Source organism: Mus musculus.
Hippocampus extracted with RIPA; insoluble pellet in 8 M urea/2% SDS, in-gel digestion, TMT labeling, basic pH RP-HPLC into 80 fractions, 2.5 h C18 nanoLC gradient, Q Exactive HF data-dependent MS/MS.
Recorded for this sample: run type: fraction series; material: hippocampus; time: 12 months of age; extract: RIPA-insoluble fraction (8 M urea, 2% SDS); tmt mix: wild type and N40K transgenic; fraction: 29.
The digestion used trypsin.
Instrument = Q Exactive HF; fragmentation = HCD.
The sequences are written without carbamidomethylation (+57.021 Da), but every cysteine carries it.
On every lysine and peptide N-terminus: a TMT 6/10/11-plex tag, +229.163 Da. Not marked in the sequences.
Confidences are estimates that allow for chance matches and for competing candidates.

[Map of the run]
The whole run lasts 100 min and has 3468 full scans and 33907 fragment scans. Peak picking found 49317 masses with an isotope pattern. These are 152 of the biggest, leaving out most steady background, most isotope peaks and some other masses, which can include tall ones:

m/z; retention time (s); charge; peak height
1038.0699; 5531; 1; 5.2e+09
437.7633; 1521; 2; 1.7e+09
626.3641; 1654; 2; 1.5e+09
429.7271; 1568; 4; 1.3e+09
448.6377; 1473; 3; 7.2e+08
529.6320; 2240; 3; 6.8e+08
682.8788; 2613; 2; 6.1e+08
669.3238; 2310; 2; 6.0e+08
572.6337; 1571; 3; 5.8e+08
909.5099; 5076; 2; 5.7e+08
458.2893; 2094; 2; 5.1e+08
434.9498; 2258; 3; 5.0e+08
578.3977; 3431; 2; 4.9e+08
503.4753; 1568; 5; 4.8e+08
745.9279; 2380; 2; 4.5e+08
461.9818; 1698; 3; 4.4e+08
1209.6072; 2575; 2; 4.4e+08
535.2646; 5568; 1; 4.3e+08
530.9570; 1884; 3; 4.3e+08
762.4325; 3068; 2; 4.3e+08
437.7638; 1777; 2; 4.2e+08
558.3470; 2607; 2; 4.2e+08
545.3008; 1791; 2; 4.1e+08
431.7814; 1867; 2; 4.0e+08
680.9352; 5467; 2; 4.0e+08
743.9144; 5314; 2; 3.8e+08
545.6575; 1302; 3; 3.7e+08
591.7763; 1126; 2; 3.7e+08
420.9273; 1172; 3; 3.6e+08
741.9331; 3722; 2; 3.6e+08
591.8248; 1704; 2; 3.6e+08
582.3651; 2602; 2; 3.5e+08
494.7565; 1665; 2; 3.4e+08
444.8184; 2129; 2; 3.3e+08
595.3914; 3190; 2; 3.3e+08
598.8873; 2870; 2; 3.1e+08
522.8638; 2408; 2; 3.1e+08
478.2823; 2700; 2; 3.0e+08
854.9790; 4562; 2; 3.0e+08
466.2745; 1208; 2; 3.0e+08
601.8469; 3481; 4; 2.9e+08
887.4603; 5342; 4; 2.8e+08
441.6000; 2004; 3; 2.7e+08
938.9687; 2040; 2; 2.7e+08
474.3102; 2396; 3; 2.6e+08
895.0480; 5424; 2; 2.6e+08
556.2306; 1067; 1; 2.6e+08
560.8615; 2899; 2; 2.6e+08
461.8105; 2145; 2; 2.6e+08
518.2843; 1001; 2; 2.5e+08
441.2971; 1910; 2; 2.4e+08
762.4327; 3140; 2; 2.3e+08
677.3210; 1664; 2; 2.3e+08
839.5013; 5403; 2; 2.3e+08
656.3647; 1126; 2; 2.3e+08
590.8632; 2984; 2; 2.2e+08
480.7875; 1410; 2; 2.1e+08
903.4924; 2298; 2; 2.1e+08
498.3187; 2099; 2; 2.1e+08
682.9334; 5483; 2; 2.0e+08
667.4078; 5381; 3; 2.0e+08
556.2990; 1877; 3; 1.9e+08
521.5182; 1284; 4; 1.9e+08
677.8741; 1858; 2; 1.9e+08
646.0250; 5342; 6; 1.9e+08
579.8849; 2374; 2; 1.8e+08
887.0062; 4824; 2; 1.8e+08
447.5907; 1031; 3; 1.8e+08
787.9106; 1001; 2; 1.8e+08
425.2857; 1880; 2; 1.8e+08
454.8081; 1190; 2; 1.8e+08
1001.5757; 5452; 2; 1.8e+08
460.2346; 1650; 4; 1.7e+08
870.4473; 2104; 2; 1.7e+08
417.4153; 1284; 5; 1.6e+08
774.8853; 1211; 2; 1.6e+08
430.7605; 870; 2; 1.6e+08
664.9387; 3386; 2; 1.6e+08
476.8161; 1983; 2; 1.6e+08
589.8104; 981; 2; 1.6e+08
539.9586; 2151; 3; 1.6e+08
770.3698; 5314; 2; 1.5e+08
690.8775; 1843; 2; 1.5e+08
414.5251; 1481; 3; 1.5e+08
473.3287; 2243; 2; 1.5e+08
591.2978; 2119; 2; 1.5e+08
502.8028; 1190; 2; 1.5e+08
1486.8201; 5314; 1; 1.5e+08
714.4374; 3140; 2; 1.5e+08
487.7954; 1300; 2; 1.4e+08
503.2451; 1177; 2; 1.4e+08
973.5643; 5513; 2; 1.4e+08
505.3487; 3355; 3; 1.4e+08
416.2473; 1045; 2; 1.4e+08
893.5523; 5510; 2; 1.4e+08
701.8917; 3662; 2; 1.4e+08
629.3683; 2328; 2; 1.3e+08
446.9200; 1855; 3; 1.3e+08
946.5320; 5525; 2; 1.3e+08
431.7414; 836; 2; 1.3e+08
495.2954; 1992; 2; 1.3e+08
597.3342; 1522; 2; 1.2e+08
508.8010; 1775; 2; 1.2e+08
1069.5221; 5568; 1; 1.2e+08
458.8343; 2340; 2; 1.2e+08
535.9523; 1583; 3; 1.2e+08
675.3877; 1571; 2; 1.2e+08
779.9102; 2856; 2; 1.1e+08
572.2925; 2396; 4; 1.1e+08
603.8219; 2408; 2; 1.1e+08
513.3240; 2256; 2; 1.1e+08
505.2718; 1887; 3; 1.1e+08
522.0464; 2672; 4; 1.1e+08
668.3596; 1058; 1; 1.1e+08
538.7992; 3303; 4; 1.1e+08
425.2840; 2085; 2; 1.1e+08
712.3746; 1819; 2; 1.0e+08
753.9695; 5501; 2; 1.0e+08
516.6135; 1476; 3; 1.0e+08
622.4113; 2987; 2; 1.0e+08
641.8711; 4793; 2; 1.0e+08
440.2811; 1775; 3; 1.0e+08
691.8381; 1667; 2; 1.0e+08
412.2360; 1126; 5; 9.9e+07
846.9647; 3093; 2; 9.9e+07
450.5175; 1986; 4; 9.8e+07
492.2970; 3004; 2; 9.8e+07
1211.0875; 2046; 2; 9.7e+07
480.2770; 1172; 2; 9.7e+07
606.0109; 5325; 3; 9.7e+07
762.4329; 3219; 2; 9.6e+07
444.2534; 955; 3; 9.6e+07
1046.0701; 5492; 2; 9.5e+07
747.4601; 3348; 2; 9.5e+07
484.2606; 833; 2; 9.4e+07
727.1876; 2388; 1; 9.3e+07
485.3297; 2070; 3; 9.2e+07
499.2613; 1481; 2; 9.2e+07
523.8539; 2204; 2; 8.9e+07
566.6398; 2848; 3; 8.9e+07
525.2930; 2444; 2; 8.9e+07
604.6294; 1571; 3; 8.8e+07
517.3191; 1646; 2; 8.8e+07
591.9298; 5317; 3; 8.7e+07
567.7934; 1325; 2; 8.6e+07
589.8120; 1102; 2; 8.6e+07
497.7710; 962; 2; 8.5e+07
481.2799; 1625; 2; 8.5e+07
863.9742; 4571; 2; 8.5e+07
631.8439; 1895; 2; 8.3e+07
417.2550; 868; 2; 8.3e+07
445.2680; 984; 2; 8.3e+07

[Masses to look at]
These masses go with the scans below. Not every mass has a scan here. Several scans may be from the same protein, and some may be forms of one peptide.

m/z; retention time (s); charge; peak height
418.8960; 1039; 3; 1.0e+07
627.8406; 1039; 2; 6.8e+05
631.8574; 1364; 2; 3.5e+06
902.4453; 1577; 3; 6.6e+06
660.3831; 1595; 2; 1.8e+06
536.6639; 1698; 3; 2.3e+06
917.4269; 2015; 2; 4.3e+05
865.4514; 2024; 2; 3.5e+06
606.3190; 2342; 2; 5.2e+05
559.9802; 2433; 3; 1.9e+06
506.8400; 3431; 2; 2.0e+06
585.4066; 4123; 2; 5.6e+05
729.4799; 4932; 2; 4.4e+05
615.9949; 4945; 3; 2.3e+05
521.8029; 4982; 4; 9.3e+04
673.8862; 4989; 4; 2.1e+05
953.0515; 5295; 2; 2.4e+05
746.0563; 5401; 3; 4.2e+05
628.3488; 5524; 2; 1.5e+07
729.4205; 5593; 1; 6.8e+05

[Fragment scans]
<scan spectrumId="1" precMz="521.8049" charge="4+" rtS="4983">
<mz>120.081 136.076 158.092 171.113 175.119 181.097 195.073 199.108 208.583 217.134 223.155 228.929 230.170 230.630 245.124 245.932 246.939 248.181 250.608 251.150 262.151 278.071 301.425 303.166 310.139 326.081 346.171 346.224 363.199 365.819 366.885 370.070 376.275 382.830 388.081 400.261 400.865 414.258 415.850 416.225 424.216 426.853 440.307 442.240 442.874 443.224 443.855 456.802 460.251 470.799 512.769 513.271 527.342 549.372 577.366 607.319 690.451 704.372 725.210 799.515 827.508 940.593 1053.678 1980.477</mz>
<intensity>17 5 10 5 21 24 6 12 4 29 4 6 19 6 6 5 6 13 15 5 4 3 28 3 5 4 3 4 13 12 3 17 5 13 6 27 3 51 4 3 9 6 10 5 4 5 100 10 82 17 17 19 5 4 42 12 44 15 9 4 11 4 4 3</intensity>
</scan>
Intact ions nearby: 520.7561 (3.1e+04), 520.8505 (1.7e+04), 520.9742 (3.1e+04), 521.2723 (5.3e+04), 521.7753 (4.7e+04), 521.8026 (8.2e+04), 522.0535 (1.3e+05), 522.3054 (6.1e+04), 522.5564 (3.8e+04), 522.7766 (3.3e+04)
Call: PLHLHIIPTEPFPTSR [0.99]
Fragment matches: 120.081 (F immonium) | 158.092 (y1-NH3) | 171.113 (internal PT-CO) | 175.119 (y1) | 181.097 (internal PT-H2O) | 199.108 (internal PT) | 223.155 (internal LH-CO) | 230.170 (tag ion) | 230.630 (y4 2+) | 245.124 (y2-NH3) | 251.150 (internal LH) | 262.151 (y2) | 346.171 (y3-NH3) | 363.199 (y3) | 414.258 (b5 2+) | 440.307 (b2) | 442.240 (y4-H2O) | 443.224 (y4-NH3) | 460.251 (y4) | 470.799 (b6 2+) | 527.342 (b7 2+) | 549.372 (a3) | 577.366 (b3) | 607.319 (y5) | 690.451 (b4) | 704.372 (y6) | 799.515 (a5) | 827.508 (b5) | 940.593 (b6) | 1053.678 (b7)

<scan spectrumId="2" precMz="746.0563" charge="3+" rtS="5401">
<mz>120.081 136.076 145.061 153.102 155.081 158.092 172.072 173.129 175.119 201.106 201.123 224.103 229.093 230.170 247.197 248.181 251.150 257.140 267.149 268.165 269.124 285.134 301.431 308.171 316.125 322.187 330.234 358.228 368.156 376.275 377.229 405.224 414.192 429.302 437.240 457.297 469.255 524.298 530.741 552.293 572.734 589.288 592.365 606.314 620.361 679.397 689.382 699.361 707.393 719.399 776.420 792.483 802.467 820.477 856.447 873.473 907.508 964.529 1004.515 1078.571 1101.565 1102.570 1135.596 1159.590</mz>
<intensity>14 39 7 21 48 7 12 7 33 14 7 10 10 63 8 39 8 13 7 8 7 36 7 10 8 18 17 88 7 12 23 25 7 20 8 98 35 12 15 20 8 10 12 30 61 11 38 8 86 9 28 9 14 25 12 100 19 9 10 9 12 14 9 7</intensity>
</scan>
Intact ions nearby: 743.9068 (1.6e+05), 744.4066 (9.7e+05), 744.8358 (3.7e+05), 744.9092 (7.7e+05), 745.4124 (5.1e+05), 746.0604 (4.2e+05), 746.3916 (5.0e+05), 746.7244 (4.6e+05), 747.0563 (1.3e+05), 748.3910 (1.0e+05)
Call: QVYSLSGNGPMPGLHFFR [0.99]
Fragment matches: 120.081 (F immonium) | 136.076 (Y immonium) | 145.061 (internal SG) | 155.081 (internal GP) | 158.092 (y1-NH3) | 172.072 (internal GN) | 173.129 (internal SL-CO) | 175.119 (y1) | 201.123 (internal SL) | 229.093 (internal GNG) | 230.170 (tag ion) | 251.150 (internal LH) | 257.140 (internal HF-CO) | 268.165 (internal PGL) | 269.124 (internal NGP) | 285.134 (internal HF) | 308.171 (internal GLH) | 316.125 (internal SGNG) | 322.187 (y2) | 330.234 (a1) | 358.228 (b1) | 405.224 (internal PGLH) | 429.302 (a2) | 437.240 (y7 2+) | 457.297 (b2) | 469.255 (y3) | 552.293 (internal PGLHF) | 589.288 (y4-NH3) | 592.365 (a3) | 606.314 (y4) | 620.361 (b3) | 679.397 (a4) | 689.382 (b4-H2O) | 699.361 (internal PGLHFF) | 707.393 (b4) | 719.399 (y5) | 776.420 (y6) | 792.483 (a5) | 802.467 (b5-H2O) | 820.477 (b5) | 856.447 (y7-NH3) | 873.473 (y7) | 907.508 (b6) | 964.529 (b7) | 1004.515 (y8) | 1078.571 (b8) | 1101.565 (y9) | 1102.570 (y9 isotope) | 1135.596 (b9)

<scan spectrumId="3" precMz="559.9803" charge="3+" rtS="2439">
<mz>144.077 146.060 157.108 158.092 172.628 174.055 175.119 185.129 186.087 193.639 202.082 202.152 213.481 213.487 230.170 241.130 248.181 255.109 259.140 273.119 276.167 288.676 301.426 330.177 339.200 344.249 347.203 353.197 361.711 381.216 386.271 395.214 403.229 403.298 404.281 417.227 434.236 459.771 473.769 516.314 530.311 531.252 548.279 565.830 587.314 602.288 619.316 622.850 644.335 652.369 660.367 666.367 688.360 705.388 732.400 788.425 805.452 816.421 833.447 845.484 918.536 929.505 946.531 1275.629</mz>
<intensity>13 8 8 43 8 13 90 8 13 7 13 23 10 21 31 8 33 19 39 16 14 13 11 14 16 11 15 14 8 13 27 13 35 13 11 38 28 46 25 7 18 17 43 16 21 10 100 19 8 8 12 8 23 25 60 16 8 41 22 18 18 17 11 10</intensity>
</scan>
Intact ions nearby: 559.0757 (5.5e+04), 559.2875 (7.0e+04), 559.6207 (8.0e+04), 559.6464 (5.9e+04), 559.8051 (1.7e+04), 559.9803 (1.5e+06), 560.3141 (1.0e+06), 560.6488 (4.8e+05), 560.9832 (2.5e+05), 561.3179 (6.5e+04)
Call: RVSSWTRYHTR [0.30]
Fragment matches: 157.108 (y1-H2O) | 158.092 (y1-NH3) | 175.119 (y1) | 193.639 (b1 2+) | 230.170 (tag ion) | 259.140 (y2-NH3) | 276.167 (y2) | 386.271 (b1) | 395.214 (y3-H2O) | 417.227 (y6 2+) | 473.769 (b6 2+) | 845.484 (b5) | 918.536 (a6) | 929.505 (b6-NH3) | 946.531 (b6) | 1275.629 (y10-NH3)

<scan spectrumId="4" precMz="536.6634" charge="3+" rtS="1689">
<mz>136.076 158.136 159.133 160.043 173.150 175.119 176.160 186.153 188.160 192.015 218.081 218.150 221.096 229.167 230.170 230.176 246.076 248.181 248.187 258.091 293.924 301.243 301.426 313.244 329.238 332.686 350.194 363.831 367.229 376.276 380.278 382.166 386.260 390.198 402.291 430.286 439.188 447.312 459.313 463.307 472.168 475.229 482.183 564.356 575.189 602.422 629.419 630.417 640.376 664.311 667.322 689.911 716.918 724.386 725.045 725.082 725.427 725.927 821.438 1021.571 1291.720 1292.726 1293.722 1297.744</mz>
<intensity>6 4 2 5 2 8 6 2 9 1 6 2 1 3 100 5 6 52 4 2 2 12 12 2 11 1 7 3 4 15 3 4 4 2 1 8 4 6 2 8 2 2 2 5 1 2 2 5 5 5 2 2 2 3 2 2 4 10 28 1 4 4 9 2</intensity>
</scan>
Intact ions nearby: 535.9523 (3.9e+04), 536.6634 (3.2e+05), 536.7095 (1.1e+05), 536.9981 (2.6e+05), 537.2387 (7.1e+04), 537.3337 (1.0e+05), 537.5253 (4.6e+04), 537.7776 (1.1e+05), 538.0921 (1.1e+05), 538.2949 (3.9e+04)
Call: VTKPCTSK [0.99]
Fragment matches: 230.170 (tag ion) | 301.243 (a1) | 329.238 (b1) | 376.276 (y1) | 402.291 (a2) | 430.286 (b2) | 463.307 (y2) | 564.356 (y3) | 640.376 (y7 2+) | 724.386 (y4) | 821.438 (y5)

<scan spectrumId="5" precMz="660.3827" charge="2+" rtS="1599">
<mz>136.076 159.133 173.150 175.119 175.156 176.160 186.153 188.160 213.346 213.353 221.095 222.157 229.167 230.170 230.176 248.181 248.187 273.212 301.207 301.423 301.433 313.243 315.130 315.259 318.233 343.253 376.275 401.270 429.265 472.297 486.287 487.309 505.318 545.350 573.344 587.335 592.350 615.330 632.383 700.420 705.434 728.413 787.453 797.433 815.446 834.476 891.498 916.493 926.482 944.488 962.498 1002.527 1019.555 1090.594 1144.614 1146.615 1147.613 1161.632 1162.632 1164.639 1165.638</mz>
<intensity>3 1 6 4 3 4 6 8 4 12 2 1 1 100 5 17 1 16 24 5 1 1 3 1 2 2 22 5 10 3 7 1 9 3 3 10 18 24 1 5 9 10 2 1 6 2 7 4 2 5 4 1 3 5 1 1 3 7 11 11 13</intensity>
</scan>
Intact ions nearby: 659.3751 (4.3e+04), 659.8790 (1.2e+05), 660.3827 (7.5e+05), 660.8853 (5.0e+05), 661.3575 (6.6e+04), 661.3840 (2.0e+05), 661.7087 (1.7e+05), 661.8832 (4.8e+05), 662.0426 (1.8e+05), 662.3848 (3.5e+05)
Call: AQGELSEK [0.99]
Fragment matches: 230.170 (tag ion) | 273.212 (a1) | 301.207 (b1) | 315.130 (internal QGE) | 376.275 (y1) | 401.270 (a2) | 429.265 (b2) | 486.287 (b3) | 487.309 (y2-H2O) | 505.318 (y2) | 587.335 (a4) | 592.350 (y3) | 615.330 (b4) | 700.420 (a5) | 705.434 (y4) | 728.413 (b5) | 787.453 (a6) | 797.433 (b6-H2O) | 815.446 (b6) | 834.476 (y5) | 891.498 (y6) | 916.493 (a7) | 926.482 (b7-H2O) | 944.488 (b7) | 1002.527 (y7-NH3) | 1019.555 (y7)

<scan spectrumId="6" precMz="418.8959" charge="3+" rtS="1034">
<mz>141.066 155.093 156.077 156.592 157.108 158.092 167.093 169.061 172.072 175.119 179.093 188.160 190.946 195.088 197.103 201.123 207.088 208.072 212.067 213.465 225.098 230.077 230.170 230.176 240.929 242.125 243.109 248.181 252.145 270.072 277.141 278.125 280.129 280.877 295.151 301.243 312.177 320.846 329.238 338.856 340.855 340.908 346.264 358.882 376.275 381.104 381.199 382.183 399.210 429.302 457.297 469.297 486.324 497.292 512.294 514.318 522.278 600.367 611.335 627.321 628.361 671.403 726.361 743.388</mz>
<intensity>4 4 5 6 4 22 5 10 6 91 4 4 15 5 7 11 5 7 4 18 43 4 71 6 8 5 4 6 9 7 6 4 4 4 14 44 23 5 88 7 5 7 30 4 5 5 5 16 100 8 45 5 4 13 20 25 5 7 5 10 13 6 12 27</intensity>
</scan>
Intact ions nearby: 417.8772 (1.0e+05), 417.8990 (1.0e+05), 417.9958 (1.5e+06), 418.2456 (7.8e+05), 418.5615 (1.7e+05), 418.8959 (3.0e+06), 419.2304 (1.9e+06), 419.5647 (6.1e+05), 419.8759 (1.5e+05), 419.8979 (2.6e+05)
Call: VQGNDISHR [0.99]
Fragment matches: 156.592 (y2 2+) | 157.108 (y1-H2O) | 158.092 (y1-NH3) | 172.072 (internal GN) | 175.119 (y1) | 197.103 (internal SH-CO) | 201.123 (internal IS) | 207.088 (internal SH-H2O) | 225.098 (internal SH) | 230.077 (internal ND) | 230.170 (tag ion) | 295.151 (y2-NH3) | 301.243 (a1) | 312.177 (y2) | 329.238 (b1) | 381.199 (y3-H2O) | 382.183 (y3-NH3) | 399.210 (y3) | 429.302 (a2) | 457.297 (b2) | 486.324 (a3) | 497.292 (b3-NH3) | 512.294 (y4) | 514.318 (b3) | 600.367 (a4) | 611.335 (b4-NH3) | 627.321 (y5) | 628.361 (b4) | 726.361 (b5-NH3) | 743.388 (b5)

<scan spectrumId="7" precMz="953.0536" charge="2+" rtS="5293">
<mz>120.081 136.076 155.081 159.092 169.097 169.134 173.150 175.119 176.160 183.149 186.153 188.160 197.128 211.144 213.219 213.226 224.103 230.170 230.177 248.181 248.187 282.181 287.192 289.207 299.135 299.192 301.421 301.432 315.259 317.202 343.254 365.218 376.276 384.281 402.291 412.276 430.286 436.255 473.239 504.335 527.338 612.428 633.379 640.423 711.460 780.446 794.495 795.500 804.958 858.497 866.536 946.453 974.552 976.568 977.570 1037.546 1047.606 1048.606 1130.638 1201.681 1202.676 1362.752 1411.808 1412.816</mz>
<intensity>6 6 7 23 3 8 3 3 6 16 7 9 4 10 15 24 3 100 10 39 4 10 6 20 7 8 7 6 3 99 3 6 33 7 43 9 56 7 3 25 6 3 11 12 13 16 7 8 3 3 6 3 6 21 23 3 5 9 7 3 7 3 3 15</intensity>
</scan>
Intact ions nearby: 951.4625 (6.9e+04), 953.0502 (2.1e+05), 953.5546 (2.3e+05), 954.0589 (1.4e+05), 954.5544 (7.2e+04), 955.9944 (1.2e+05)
Call: SIPLAM(+15.99)APVFEQK [0.99]
Fragment matches: 120.081 (F immonium) | 169.097 (internal AP) | 169.134 (internal PV-CO) | 183.149 (internal IP-CO) | 197.128 (internal PV) | 211.144 (internal IP) | 230.170 (tag ion) | 282.181 (internal PLA) | 289.207 (a1) | 317.202 (b1) | 376.276 (y1) | 402.291 (a2) | 412.276 (b2-H2O) | 430.286 (b2) | 473.239 (internal PVFE) | 504.335 (y2) | 527.338 (b3) | 612.428 (a4) | 633.379 (y3) | 640.423 (b4) | 711.460 (b5) | 780.446 (y4) | 794.495 (b6-CH4SO) | 795.500 (b6-CH4SO isotope) | 858.497 (b6) | 976.568 (y6) | 977.570 (y6 isotope) | 1047.606 (y7) | 1130.638 (y8-CH4SO) | 1201.681 (y9-CH4SO) | 1411.808 (y11-CH4SO)

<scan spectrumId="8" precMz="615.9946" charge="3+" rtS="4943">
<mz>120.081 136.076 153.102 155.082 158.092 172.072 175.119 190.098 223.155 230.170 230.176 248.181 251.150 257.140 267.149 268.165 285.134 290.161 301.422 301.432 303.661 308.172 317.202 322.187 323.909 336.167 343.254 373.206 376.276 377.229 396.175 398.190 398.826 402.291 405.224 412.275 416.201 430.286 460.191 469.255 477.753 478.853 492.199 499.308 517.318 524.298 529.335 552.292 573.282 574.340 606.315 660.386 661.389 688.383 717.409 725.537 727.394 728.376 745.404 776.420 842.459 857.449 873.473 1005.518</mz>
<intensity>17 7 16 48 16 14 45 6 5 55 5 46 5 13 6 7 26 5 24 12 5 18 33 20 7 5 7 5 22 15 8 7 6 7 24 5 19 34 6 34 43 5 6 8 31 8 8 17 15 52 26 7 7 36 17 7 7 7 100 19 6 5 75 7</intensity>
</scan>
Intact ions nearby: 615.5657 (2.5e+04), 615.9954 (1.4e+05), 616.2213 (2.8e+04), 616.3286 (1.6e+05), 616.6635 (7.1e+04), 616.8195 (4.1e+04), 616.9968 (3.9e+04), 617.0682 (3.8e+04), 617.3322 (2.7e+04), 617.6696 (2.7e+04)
Relative to scan 2, this peptide measures about 390.19 Da lighter. Shared peaks include scan 2's y1, y2, y3, y4, y6 and y7. Shifted by that mass: scan 2's b4 to 317.202 (b1 here), b5 to 430.286 (b2 here), b6 to 517.318 (b3 here), b7 to 574.340 (b4 here), b8 to 688.383 (b5 here).
Call: SLSGNGPMPGLHFFR [0.99]
Fragment matches: 120.081 (F immonium) | 155.082 (internal GP) | 158.092 (y1-NH3) | 172.072 (internal GN) | 175.119 (y1) | 223.155 (internal LH-CO) | 230.170 (tag ion) | 251.150 (internal LH) | 257.140 (internal HF-CO) | 268.165 (internal PGL) | 285.134 (internal HF) | 303.661 (y4 2+) | 308.172 (internal GLH) | 317.202 (b1) | 322.187 (y2) | 402.291 (a2) | 405.224 (internal PGLH) | 412.275 (b2-H2O) | 430.286 (b2) | 469.255 (y3) | 499.308 (b3-H2O) | 517.318 (b3) | 552.292 (internal PGLHF) | 574.340 (b4) | 606.315 (y4) | 660.386 (a5) | 688.383 (b5) | 717.409 (a6) | 727.394 (b6-H2O) | 728.376 (b6-NH3) | 745.404 (b6) | 776.420 (y6) | 842.459 (b7) | 873.473 (y7)

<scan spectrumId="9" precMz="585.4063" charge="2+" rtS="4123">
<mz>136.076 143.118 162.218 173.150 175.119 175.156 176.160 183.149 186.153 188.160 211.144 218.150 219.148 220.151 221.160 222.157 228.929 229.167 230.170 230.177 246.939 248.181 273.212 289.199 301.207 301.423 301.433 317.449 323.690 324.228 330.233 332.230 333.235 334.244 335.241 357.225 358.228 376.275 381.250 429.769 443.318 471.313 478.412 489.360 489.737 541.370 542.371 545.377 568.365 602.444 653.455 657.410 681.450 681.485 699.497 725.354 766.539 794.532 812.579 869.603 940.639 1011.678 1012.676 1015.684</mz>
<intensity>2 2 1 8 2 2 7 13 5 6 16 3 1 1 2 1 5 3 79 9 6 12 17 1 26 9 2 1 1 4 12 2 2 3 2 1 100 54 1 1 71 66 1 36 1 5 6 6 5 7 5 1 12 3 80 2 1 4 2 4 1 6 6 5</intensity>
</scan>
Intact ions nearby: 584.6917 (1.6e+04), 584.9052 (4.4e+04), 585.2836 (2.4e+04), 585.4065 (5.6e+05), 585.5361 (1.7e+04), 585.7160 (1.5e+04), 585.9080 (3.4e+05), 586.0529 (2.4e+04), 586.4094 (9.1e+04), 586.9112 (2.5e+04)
Call: AGIPIIK [0.99]
Fragment matches: 183.149 (internal IP-CO) | 211.144 (internal IP) | 230.170 (tag ion) | 273.212 (a1) | 301.207 (b1) | 324.228 (internal IPI) | 330.233 (a2) | 358.228 (b2) | 376.275 (y1) | 381.250 (internal GIPI) | 443.318 (a3) | 471.313 (b3) | 489.360 (y2) | 568.365 (b4) | 602.444 (y3) | 653.455 (a5) | 681.450 (b5) | 681.485 (y4-H2O) | 699.497 (y4) | 766.539 (a6) | 794.532 (b6) | 812.579 (y5) | 869.603 (y6)

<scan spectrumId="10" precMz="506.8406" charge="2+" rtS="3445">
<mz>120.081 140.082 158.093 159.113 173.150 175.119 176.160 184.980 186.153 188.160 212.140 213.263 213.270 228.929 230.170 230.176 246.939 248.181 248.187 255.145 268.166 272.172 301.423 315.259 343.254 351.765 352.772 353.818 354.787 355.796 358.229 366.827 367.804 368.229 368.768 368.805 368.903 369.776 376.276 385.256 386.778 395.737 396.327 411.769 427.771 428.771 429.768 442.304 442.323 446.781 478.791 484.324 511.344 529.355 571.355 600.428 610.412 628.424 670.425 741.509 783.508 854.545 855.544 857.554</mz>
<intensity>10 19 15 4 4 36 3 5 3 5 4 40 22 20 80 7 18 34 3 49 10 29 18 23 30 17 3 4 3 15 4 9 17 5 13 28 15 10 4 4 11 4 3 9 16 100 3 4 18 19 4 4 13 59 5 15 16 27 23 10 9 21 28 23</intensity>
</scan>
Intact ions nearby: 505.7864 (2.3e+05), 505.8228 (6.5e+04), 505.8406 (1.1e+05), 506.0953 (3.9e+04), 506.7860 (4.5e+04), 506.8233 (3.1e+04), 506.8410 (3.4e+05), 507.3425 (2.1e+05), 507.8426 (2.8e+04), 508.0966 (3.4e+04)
Call: IVSVLPR [0.99]
Fragment matches: 158.093 (y1-NH3) | 175.119 (y1) | 230.170 (tag ion) | 255.145 (y2-NH3) | 272.172 (y2) | 315.259 (a1) | 343.254 (b1) | 368.229 (y3-NH3) | 385.256 (y3) | 442.323 (b2) | 484.324 (y4) | 511.344 (b3-H2O) | 529.355 (b3) | 571.355 (y5) | 600.428 (a4) | 610.412 (b4-H2O) | 628.424 (b4) | 670.425 (y6) | 741.509 (b5)

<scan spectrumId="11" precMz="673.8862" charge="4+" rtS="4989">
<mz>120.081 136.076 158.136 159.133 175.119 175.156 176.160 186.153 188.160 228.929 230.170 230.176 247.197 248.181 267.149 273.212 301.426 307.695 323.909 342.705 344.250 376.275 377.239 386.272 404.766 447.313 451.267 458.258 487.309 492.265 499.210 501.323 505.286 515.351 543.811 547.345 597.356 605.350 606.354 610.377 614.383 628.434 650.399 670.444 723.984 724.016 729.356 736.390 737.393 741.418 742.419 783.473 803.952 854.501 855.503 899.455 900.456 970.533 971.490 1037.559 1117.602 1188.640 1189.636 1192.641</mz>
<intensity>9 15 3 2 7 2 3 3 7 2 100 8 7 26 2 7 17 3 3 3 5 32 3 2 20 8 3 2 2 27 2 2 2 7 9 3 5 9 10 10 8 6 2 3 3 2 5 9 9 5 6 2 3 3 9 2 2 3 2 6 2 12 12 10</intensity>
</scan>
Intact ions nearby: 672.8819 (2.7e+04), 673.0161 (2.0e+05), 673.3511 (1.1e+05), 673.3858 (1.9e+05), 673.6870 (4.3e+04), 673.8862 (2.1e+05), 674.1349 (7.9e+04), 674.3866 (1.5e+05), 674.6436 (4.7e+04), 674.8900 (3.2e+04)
Call: RLDFFEKPDYDYLRK [0.90]
Fragment matches: 120.081 (F immonium) | 136.076 (Y immonium) | 230.170 (tag ion) | 307.695 (b3 2+) | 376.275 (y1) | 386.272 (b1) | 404.766 (y4 2+) | 515.351 (y2-NH3) | 543.811 (y6 2+) | 597.356 (b3-NH3) | 614.383 (b3) | 628.434 (y3-NH3) | 803.952 (b9 2+) | 1037.559 (b6)

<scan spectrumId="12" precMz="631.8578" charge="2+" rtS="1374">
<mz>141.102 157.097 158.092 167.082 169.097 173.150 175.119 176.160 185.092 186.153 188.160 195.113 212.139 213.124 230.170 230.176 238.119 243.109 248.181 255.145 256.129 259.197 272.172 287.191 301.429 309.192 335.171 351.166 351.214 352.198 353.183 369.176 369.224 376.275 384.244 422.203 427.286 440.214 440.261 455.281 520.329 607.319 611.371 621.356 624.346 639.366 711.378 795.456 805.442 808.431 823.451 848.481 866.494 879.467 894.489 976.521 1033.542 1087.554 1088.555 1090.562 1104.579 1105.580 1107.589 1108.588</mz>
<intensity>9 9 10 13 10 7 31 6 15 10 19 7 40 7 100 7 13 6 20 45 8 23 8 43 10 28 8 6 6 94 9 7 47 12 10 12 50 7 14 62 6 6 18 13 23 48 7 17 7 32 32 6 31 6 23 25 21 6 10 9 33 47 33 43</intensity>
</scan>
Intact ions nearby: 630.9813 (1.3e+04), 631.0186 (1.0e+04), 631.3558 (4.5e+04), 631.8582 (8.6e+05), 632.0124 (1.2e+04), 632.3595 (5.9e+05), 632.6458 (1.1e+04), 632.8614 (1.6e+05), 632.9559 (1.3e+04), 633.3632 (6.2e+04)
Call: GPAPSPSAPPR [0.99]
Fragment matches: 141.102 (internal PA-CO) | 157.097 (internal PS-CO) | 158.092 (y1-NH3) | 167.082 (internal PS-H2O) | 169.097 (internal PA) | 175.119 (y1) | 185.092 (internal PS) | 195.113 (internal PP) | 230.170 (tag ion) | 238.119 (internal APS-H2O) | 255.145 (y2-NH3) | 256.129 (internal APS) | 259.197 (a1) | 272.172 (y2) | 287.191 (b1) | 351.214 (y3-H2O) | 352.198 (y3-NH3) | 353.183 (internal PAPS) | 369.176 (internal PSPS) | 369.224 (y3) | 384.244 (b2) | 427.286 (a3) | 440.214 (internal PSPSA) | 440.261 (y4) | 455.281 (b3) | 607.319 (y6-NH3) | 611.371 (a5) | 621.356 (b5-H2O) | 624.346 (y6) | 639.366 (b5) | 711.378 (y7) | 795.456 (a7) | 805.442 (b7-H2O) | 808.431 (y8) | 823.451 (b7) | 866.494 (a8) | 879.467 (y9) | 894.489 (b8) | 976.521 (y10)

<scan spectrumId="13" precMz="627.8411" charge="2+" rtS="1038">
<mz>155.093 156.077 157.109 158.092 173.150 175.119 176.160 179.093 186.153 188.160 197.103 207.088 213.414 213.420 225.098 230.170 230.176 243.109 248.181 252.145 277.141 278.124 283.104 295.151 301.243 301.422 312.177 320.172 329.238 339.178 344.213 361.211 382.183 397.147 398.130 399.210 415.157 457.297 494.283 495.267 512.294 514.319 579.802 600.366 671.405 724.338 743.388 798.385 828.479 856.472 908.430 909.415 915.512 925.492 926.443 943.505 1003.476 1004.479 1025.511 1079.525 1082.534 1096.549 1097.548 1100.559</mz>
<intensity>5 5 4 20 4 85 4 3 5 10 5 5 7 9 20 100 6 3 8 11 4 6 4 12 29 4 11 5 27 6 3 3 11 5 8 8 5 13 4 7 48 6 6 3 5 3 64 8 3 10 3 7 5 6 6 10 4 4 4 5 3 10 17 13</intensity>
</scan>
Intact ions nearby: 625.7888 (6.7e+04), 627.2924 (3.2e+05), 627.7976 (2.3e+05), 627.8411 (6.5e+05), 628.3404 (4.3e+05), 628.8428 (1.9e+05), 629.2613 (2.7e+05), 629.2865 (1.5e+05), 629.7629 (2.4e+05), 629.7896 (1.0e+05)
Same neutral mass as scan 6, in a different charge state and at about the same time. Recurring here: that scan's b1, b2, b3, b5, y1, y2, y3 and y4.
Call: VQGNDISHR [0.99]
Fragment matches: 157.109 (y1-H2O) | 158.092 (y1-NH3) | 175.119 (y1) | 197.103 (internal SH-CO) | 207.088 (internal SH-H2O) | 225.098 (internal SH) | 230.170 (tag ion) | 295.151 (y2-NH3) | 301.243 (a1) | 312.177 (y2) | 329.238 (b1) | 382.183 (y3-NH3) | 399.210 (y3) | 415.157 (internal QGND) | 457.297 (b2) | 494.283 (y4-H2O) | 495.267 (y4-NH3) | 512.294 (y4) | 514.319 (b3) | 724.338 (y6-NH3) | 743.388 (b5) | 798.385 (y7) | 828.479 (a6) | 856.472 (b6) | 908.430 (y8-H2O) | 909.415 (y8-NH3) | 915.512 (a7) | 925.492 (b7-H2O) | 926.443 (y8) | 943.505 (b7)

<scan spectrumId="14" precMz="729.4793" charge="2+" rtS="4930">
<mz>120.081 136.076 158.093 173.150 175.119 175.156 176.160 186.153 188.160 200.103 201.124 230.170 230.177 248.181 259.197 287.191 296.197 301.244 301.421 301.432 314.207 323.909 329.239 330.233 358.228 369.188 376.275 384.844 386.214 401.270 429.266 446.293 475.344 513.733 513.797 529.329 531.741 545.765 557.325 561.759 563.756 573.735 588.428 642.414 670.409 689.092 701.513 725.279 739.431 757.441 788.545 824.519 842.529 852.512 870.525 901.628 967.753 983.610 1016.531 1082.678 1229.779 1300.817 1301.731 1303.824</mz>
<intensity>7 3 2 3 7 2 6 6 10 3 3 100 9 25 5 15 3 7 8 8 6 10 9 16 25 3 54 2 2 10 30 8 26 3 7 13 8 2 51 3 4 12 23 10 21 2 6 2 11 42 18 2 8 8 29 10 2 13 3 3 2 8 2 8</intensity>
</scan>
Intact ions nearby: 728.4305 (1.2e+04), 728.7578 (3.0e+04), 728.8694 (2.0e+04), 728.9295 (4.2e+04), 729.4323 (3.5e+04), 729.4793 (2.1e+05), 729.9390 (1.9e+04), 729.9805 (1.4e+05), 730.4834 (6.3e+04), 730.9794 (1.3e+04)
Call: GAAQLSILVK [0.99]
Fragment matches: 200.103 (internal AQ) | 201.124 (internal LS) | 230.170 (tag ion) | 259.197 (a1) | 287.191 (b1) | 296.197 (internal LSI-H2O) | 314.207 (internal LSI) | 330.233 (a2) | 358.228 (b2) | 376.275 (y1) | 401.270 (a3) | 429.266 (b3) | 475.344 (y2) | 529.329 (a4) | 557.325 (b4) | 588.428 (y3) | 642.414 (a5) | 670.409 (b5) | 701.513 (y4) | 739.431 (b6-H2O) | 757.441 (b6) | 788.545 (y5) | 842.529 (a7) | 852.512 (b7-H2O) | 870.525 (b7) | 901.628 (y6) | 983.610 (b8) | 1082.678 (b9)

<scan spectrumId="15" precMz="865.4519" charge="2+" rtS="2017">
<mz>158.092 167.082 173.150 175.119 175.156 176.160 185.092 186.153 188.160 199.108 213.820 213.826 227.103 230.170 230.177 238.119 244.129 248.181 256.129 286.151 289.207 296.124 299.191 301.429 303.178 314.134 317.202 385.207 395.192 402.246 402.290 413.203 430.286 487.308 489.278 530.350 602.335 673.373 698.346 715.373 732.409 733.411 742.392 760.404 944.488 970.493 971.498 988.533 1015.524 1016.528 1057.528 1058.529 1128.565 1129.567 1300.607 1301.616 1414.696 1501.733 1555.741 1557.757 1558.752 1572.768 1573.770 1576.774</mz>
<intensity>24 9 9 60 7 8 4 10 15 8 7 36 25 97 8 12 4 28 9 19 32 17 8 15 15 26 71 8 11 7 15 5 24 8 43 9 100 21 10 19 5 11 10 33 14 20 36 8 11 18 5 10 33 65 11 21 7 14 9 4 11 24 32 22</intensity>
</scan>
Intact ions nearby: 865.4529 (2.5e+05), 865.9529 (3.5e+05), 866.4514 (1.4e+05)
Call: SLGDASPSAPESVGAR [0.99]
Fragment matches: 158.092 (y1-NH3) | 167.082 (internal SP-H2O) | 175.119 (y1) | 185.092 (internal SP) | 199.108 (internal PE-CO) | 227.103 (internal PE) | 230.170 (tag ion) | 238.119 (internal ASP-H2O) | 244.129 (internal SVG) | 256.129 (internal ASP) | 286.151 (y3-NH3) | 289.207 (a1) | 296.124 (internal PES-H2O) | 303.178 (y3) | 314.134 (internal PES) | 317.202 (b1) | 402.246 (y4) | 402.290 (a2) | 413.203 (internal PESV) | 430.286 (b2) | 487.308 (b3) | 489.278 (y5) | 602.335 (b4) | 673.373 (b5) | 698.346 (y7-NH3) | 715.373 (y7) | 732.409 (a6) | 742.392 (b6-H2O) | 760.404 (b6) | 944.488 (b8) | 970.493 (y10) | 1015.524 (b9) | 1057.528 (y11) | 1128.565 (y12) | 1300.607 (y14)

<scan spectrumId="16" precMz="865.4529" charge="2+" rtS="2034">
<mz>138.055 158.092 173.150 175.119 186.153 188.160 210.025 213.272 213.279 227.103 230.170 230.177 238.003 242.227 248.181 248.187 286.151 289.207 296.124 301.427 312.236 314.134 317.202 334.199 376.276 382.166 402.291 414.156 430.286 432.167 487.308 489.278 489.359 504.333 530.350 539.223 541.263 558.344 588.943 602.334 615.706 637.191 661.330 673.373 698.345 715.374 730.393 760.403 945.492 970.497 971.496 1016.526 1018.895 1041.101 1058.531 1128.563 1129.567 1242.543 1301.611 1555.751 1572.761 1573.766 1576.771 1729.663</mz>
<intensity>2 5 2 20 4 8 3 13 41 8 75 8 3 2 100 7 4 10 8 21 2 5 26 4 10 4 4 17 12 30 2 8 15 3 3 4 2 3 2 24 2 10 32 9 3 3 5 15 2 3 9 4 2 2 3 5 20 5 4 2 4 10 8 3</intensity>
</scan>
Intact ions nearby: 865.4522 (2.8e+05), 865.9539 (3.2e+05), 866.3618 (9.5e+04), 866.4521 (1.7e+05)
The same precursor as scan 15 and at about the same time. Shared peaks include scan 15's b4, b5, b6, y1, y5, y7, y10 and y12.
Call: SLGDASPSAPESVGAR [0.99]
Fragment matches: 158.092 (y1-NH3) | 175.119 (y1) | 230.170 (tag ion) | 286.151 (y3-NH3) | 289.207 (a1) | 296.124 (internal PES-H2O) | 314.134 (internal PES) | 317.202 (b1) | 402.291 (a2) | 430.286 (b2) | 487.308 (b3) | 489.278 (y5) | 541.263 (internal PESVGA) | 602.334 (b4) | 673.373 (b5) | 698.345 (y7-NH3) | 715.374 (y7) | 760.403 (b6) | 970.497 (y10) | 1128.563 (y12)

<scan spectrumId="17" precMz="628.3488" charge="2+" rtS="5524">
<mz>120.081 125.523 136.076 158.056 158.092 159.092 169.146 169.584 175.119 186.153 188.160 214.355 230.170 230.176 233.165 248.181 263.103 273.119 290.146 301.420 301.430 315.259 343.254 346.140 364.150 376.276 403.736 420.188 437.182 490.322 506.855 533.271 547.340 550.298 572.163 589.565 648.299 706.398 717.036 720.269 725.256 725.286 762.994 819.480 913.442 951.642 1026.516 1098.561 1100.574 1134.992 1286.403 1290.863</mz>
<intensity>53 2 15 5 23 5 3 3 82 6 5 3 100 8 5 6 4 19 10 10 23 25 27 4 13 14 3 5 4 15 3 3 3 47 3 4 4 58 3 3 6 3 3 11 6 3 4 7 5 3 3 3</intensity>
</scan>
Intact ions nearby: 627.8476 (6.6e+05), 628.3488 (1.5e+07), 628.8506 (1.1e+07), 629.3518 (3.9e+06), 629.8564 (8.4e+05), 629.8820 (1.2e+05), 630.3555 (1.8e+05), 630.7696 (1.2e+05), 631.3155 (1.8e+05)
Call: LFTDLFDR [0.99]
Fragment matches: 120.081 (F immonium) | 158.092 (y1-NH3) | 175.119 (y1) | 230.170 (tag ion) | 263.103 (internal FD) | 273.119 (y2-NH3) | 290.146 (y2) | 315.259 (a1) | 343.254 (b1) | 346.140 (internal FTD-H2O) | 364.150 (internal FTD) | 420.188 (y3-NH3) | 490.322 (b2) | 533.271 (y4-NH3) | 550.298 (y4) | 648.299 (y5-NH3) | 706.398 (b4) | 819.480 (b5) | 913.442 (y7)

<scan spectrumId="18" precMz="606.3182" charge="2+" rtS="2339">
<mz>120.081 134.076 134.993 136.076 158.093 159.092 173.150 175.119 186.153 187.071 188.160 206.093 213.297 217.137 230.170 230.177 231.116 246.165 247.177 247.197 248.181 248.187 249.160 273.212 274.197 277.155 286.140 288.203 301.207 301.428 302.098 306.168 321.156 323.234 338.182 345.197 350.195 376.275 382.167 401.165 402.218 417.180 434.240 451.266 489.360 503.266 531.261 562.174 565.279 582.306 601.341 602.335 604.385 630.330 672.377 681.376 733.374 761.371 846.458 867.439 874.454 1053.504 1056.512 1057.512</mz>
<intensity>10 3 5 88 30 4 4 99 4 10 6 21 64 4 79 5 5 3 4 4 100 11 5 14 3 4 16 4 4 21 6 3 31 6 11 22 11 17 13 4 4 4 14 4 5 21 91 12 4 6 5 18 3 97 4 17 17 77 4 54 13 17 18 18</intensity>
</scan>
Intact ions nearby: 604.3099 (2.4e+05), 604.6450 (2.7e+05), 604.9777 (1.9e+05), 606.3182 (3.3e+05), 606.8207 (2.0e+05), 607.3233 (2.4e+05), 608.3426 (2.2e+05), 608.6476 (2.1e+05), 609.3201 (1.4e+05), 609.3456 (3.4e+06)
Call: DGEVMLYR [0.99]
Fragment matches: 136.076 (Y immonium) | 158.093 (y1-NH3) | 175.119 (y1) | 187.071 (internal GE) | 230.170 (tag ion) | 231.116 (internal VM) | 249.160 (internal LY-CO) | 277.155 (internal LY) | 286.140 (internal GEV) | 321.156 (y2-NH3) | 338.182 (y2) | 345.197 (b1) | 402.218 (b2) | 417.180 (internal GEVM) | 434.240 (y3-NH3) | 451.266 (y3) | 503.266 (a3) | 531.261 (b3) | 565.279 (y4-NH3) | 582.306 (y4) | 602.335 (a4) | 630.330 (b4) | 681.376 (y5) | 733.374 (a5) | 761.371 (b5) | 846.458 (a6) | 867.439 (y7) | 874.454 (b6)

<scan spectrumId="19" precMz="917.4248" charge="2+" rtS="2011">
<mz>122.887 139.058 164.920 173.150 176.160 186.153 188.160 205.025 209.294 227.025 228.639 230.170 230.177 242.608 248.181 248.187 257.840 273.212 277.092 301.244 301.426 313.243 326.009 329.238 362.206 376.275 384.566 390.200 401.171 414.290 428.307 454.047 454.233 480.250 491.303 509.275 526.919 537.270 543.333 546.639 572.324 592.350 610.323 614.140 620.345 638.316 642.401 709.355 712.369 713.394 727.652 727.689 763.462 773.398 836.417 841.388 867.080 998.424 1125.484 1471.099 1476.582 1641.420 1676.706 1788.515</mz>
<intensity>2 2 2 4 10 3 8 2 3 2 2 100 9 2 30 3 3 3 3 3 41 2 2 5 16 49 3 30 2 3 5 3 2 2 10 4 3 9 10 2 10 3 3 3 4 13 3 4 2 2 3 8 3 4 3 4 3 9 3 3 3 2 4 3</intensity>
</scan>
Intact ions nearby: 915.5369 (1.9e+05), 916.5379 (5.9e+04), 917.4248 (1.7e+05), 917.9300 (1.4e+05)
Call: CFTACESEEDK [0.99]
Fragment matches: 230.170 (tag ion) | 362.206 (a1) | 376.275 (y1) | 390.200 (b1) | 491.303 (y2) | 509.275 (a2) | 537.270 (b2) | 610.323 (a3) | 620.345 (y3) | 638.316 (b3) | 709.355 (b4) | 836.417 (y5) | 998.424 (b6) | 1125.484 (y7)

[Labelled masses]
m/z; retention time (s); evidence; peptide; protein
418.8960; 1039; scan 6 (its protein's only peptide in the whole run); VQGNDISHR; Vstm2b (rests on one peptide)
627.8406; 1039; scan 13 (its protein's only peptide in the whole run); VQGNDISHR; Vstm2b (rests on one peptide)
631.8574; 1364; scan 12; GPAPSPSAPPR; Dact3
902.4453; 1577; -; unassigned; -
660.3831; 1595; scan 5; AQGELSEK; Eea1
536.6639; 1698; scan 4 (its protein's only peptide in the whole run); VTKPCTSK; Mdk (rests on one peptide)
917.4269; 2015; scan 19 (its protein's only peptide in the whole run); CFTACESEEDK; Leng8 (rests on one peptide)
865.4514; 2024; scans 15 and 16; SLGDASPSAPESVGAR; Dact3
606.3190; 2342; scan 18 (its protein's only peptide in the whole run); DGEVMLYR; Wdr6 (rests on one peptide)
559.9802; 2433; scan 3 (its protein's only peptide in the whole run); RVSSWTRYHTR (only a guess); Rnf168, if the peptide is right (rests on one peptide)
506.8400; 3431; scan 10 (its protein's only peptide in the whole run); IVSVLPR; Ccdc93 (rests on one peptide)
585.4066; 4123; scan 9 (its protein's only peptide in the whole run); AGIPIIK; Sos1 (rests on one peptide)
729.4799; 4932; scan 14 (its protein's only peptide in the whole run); GAAQLSILVK; Tubgcp4 (rests on one peptide)
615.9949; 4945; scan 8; SLSGNGPMPGLHFFR; Dgkb
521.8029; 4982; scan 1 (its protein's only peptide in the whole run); PLHLHIIPTEPFPTSR; Aqr (rests on one peptide)
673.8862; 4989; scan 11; RLDFFEKPDYDYLRK; Csnk1g2 (or a close relative)
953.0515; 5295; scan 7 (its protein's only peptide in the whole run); SIPLAM(+15.99)APVFEQK; Copg2 (rests on one peptide)
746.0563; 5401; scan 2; QVYSLSGNGPMPGLHFFR; Dgkb
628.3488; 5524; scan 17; LFTDLFDR; Csnk1g2 (or a close relative)
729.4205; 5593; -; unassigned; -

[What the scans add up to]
- Scans 2 and 8: 2 peptides of Diacylglycerol kinase beta (Dgkb, Q6NS52). These scans cover residues 465-482 of its 802 residues.
- Scans 11 and 17: 2 peptides of Casein kinase I isoform gamma-2 (Csnk1g2, Q8BVP5). These scans cover residues 296-318 of its 415 residues. Each could also come from a close relative.
- Scans 12, 15 and 16: 2 peptides of Dapper homolog 3 (Dact3, Q0PHV7). These scans cover residues 165-180 and 477-487 of its 610 residues.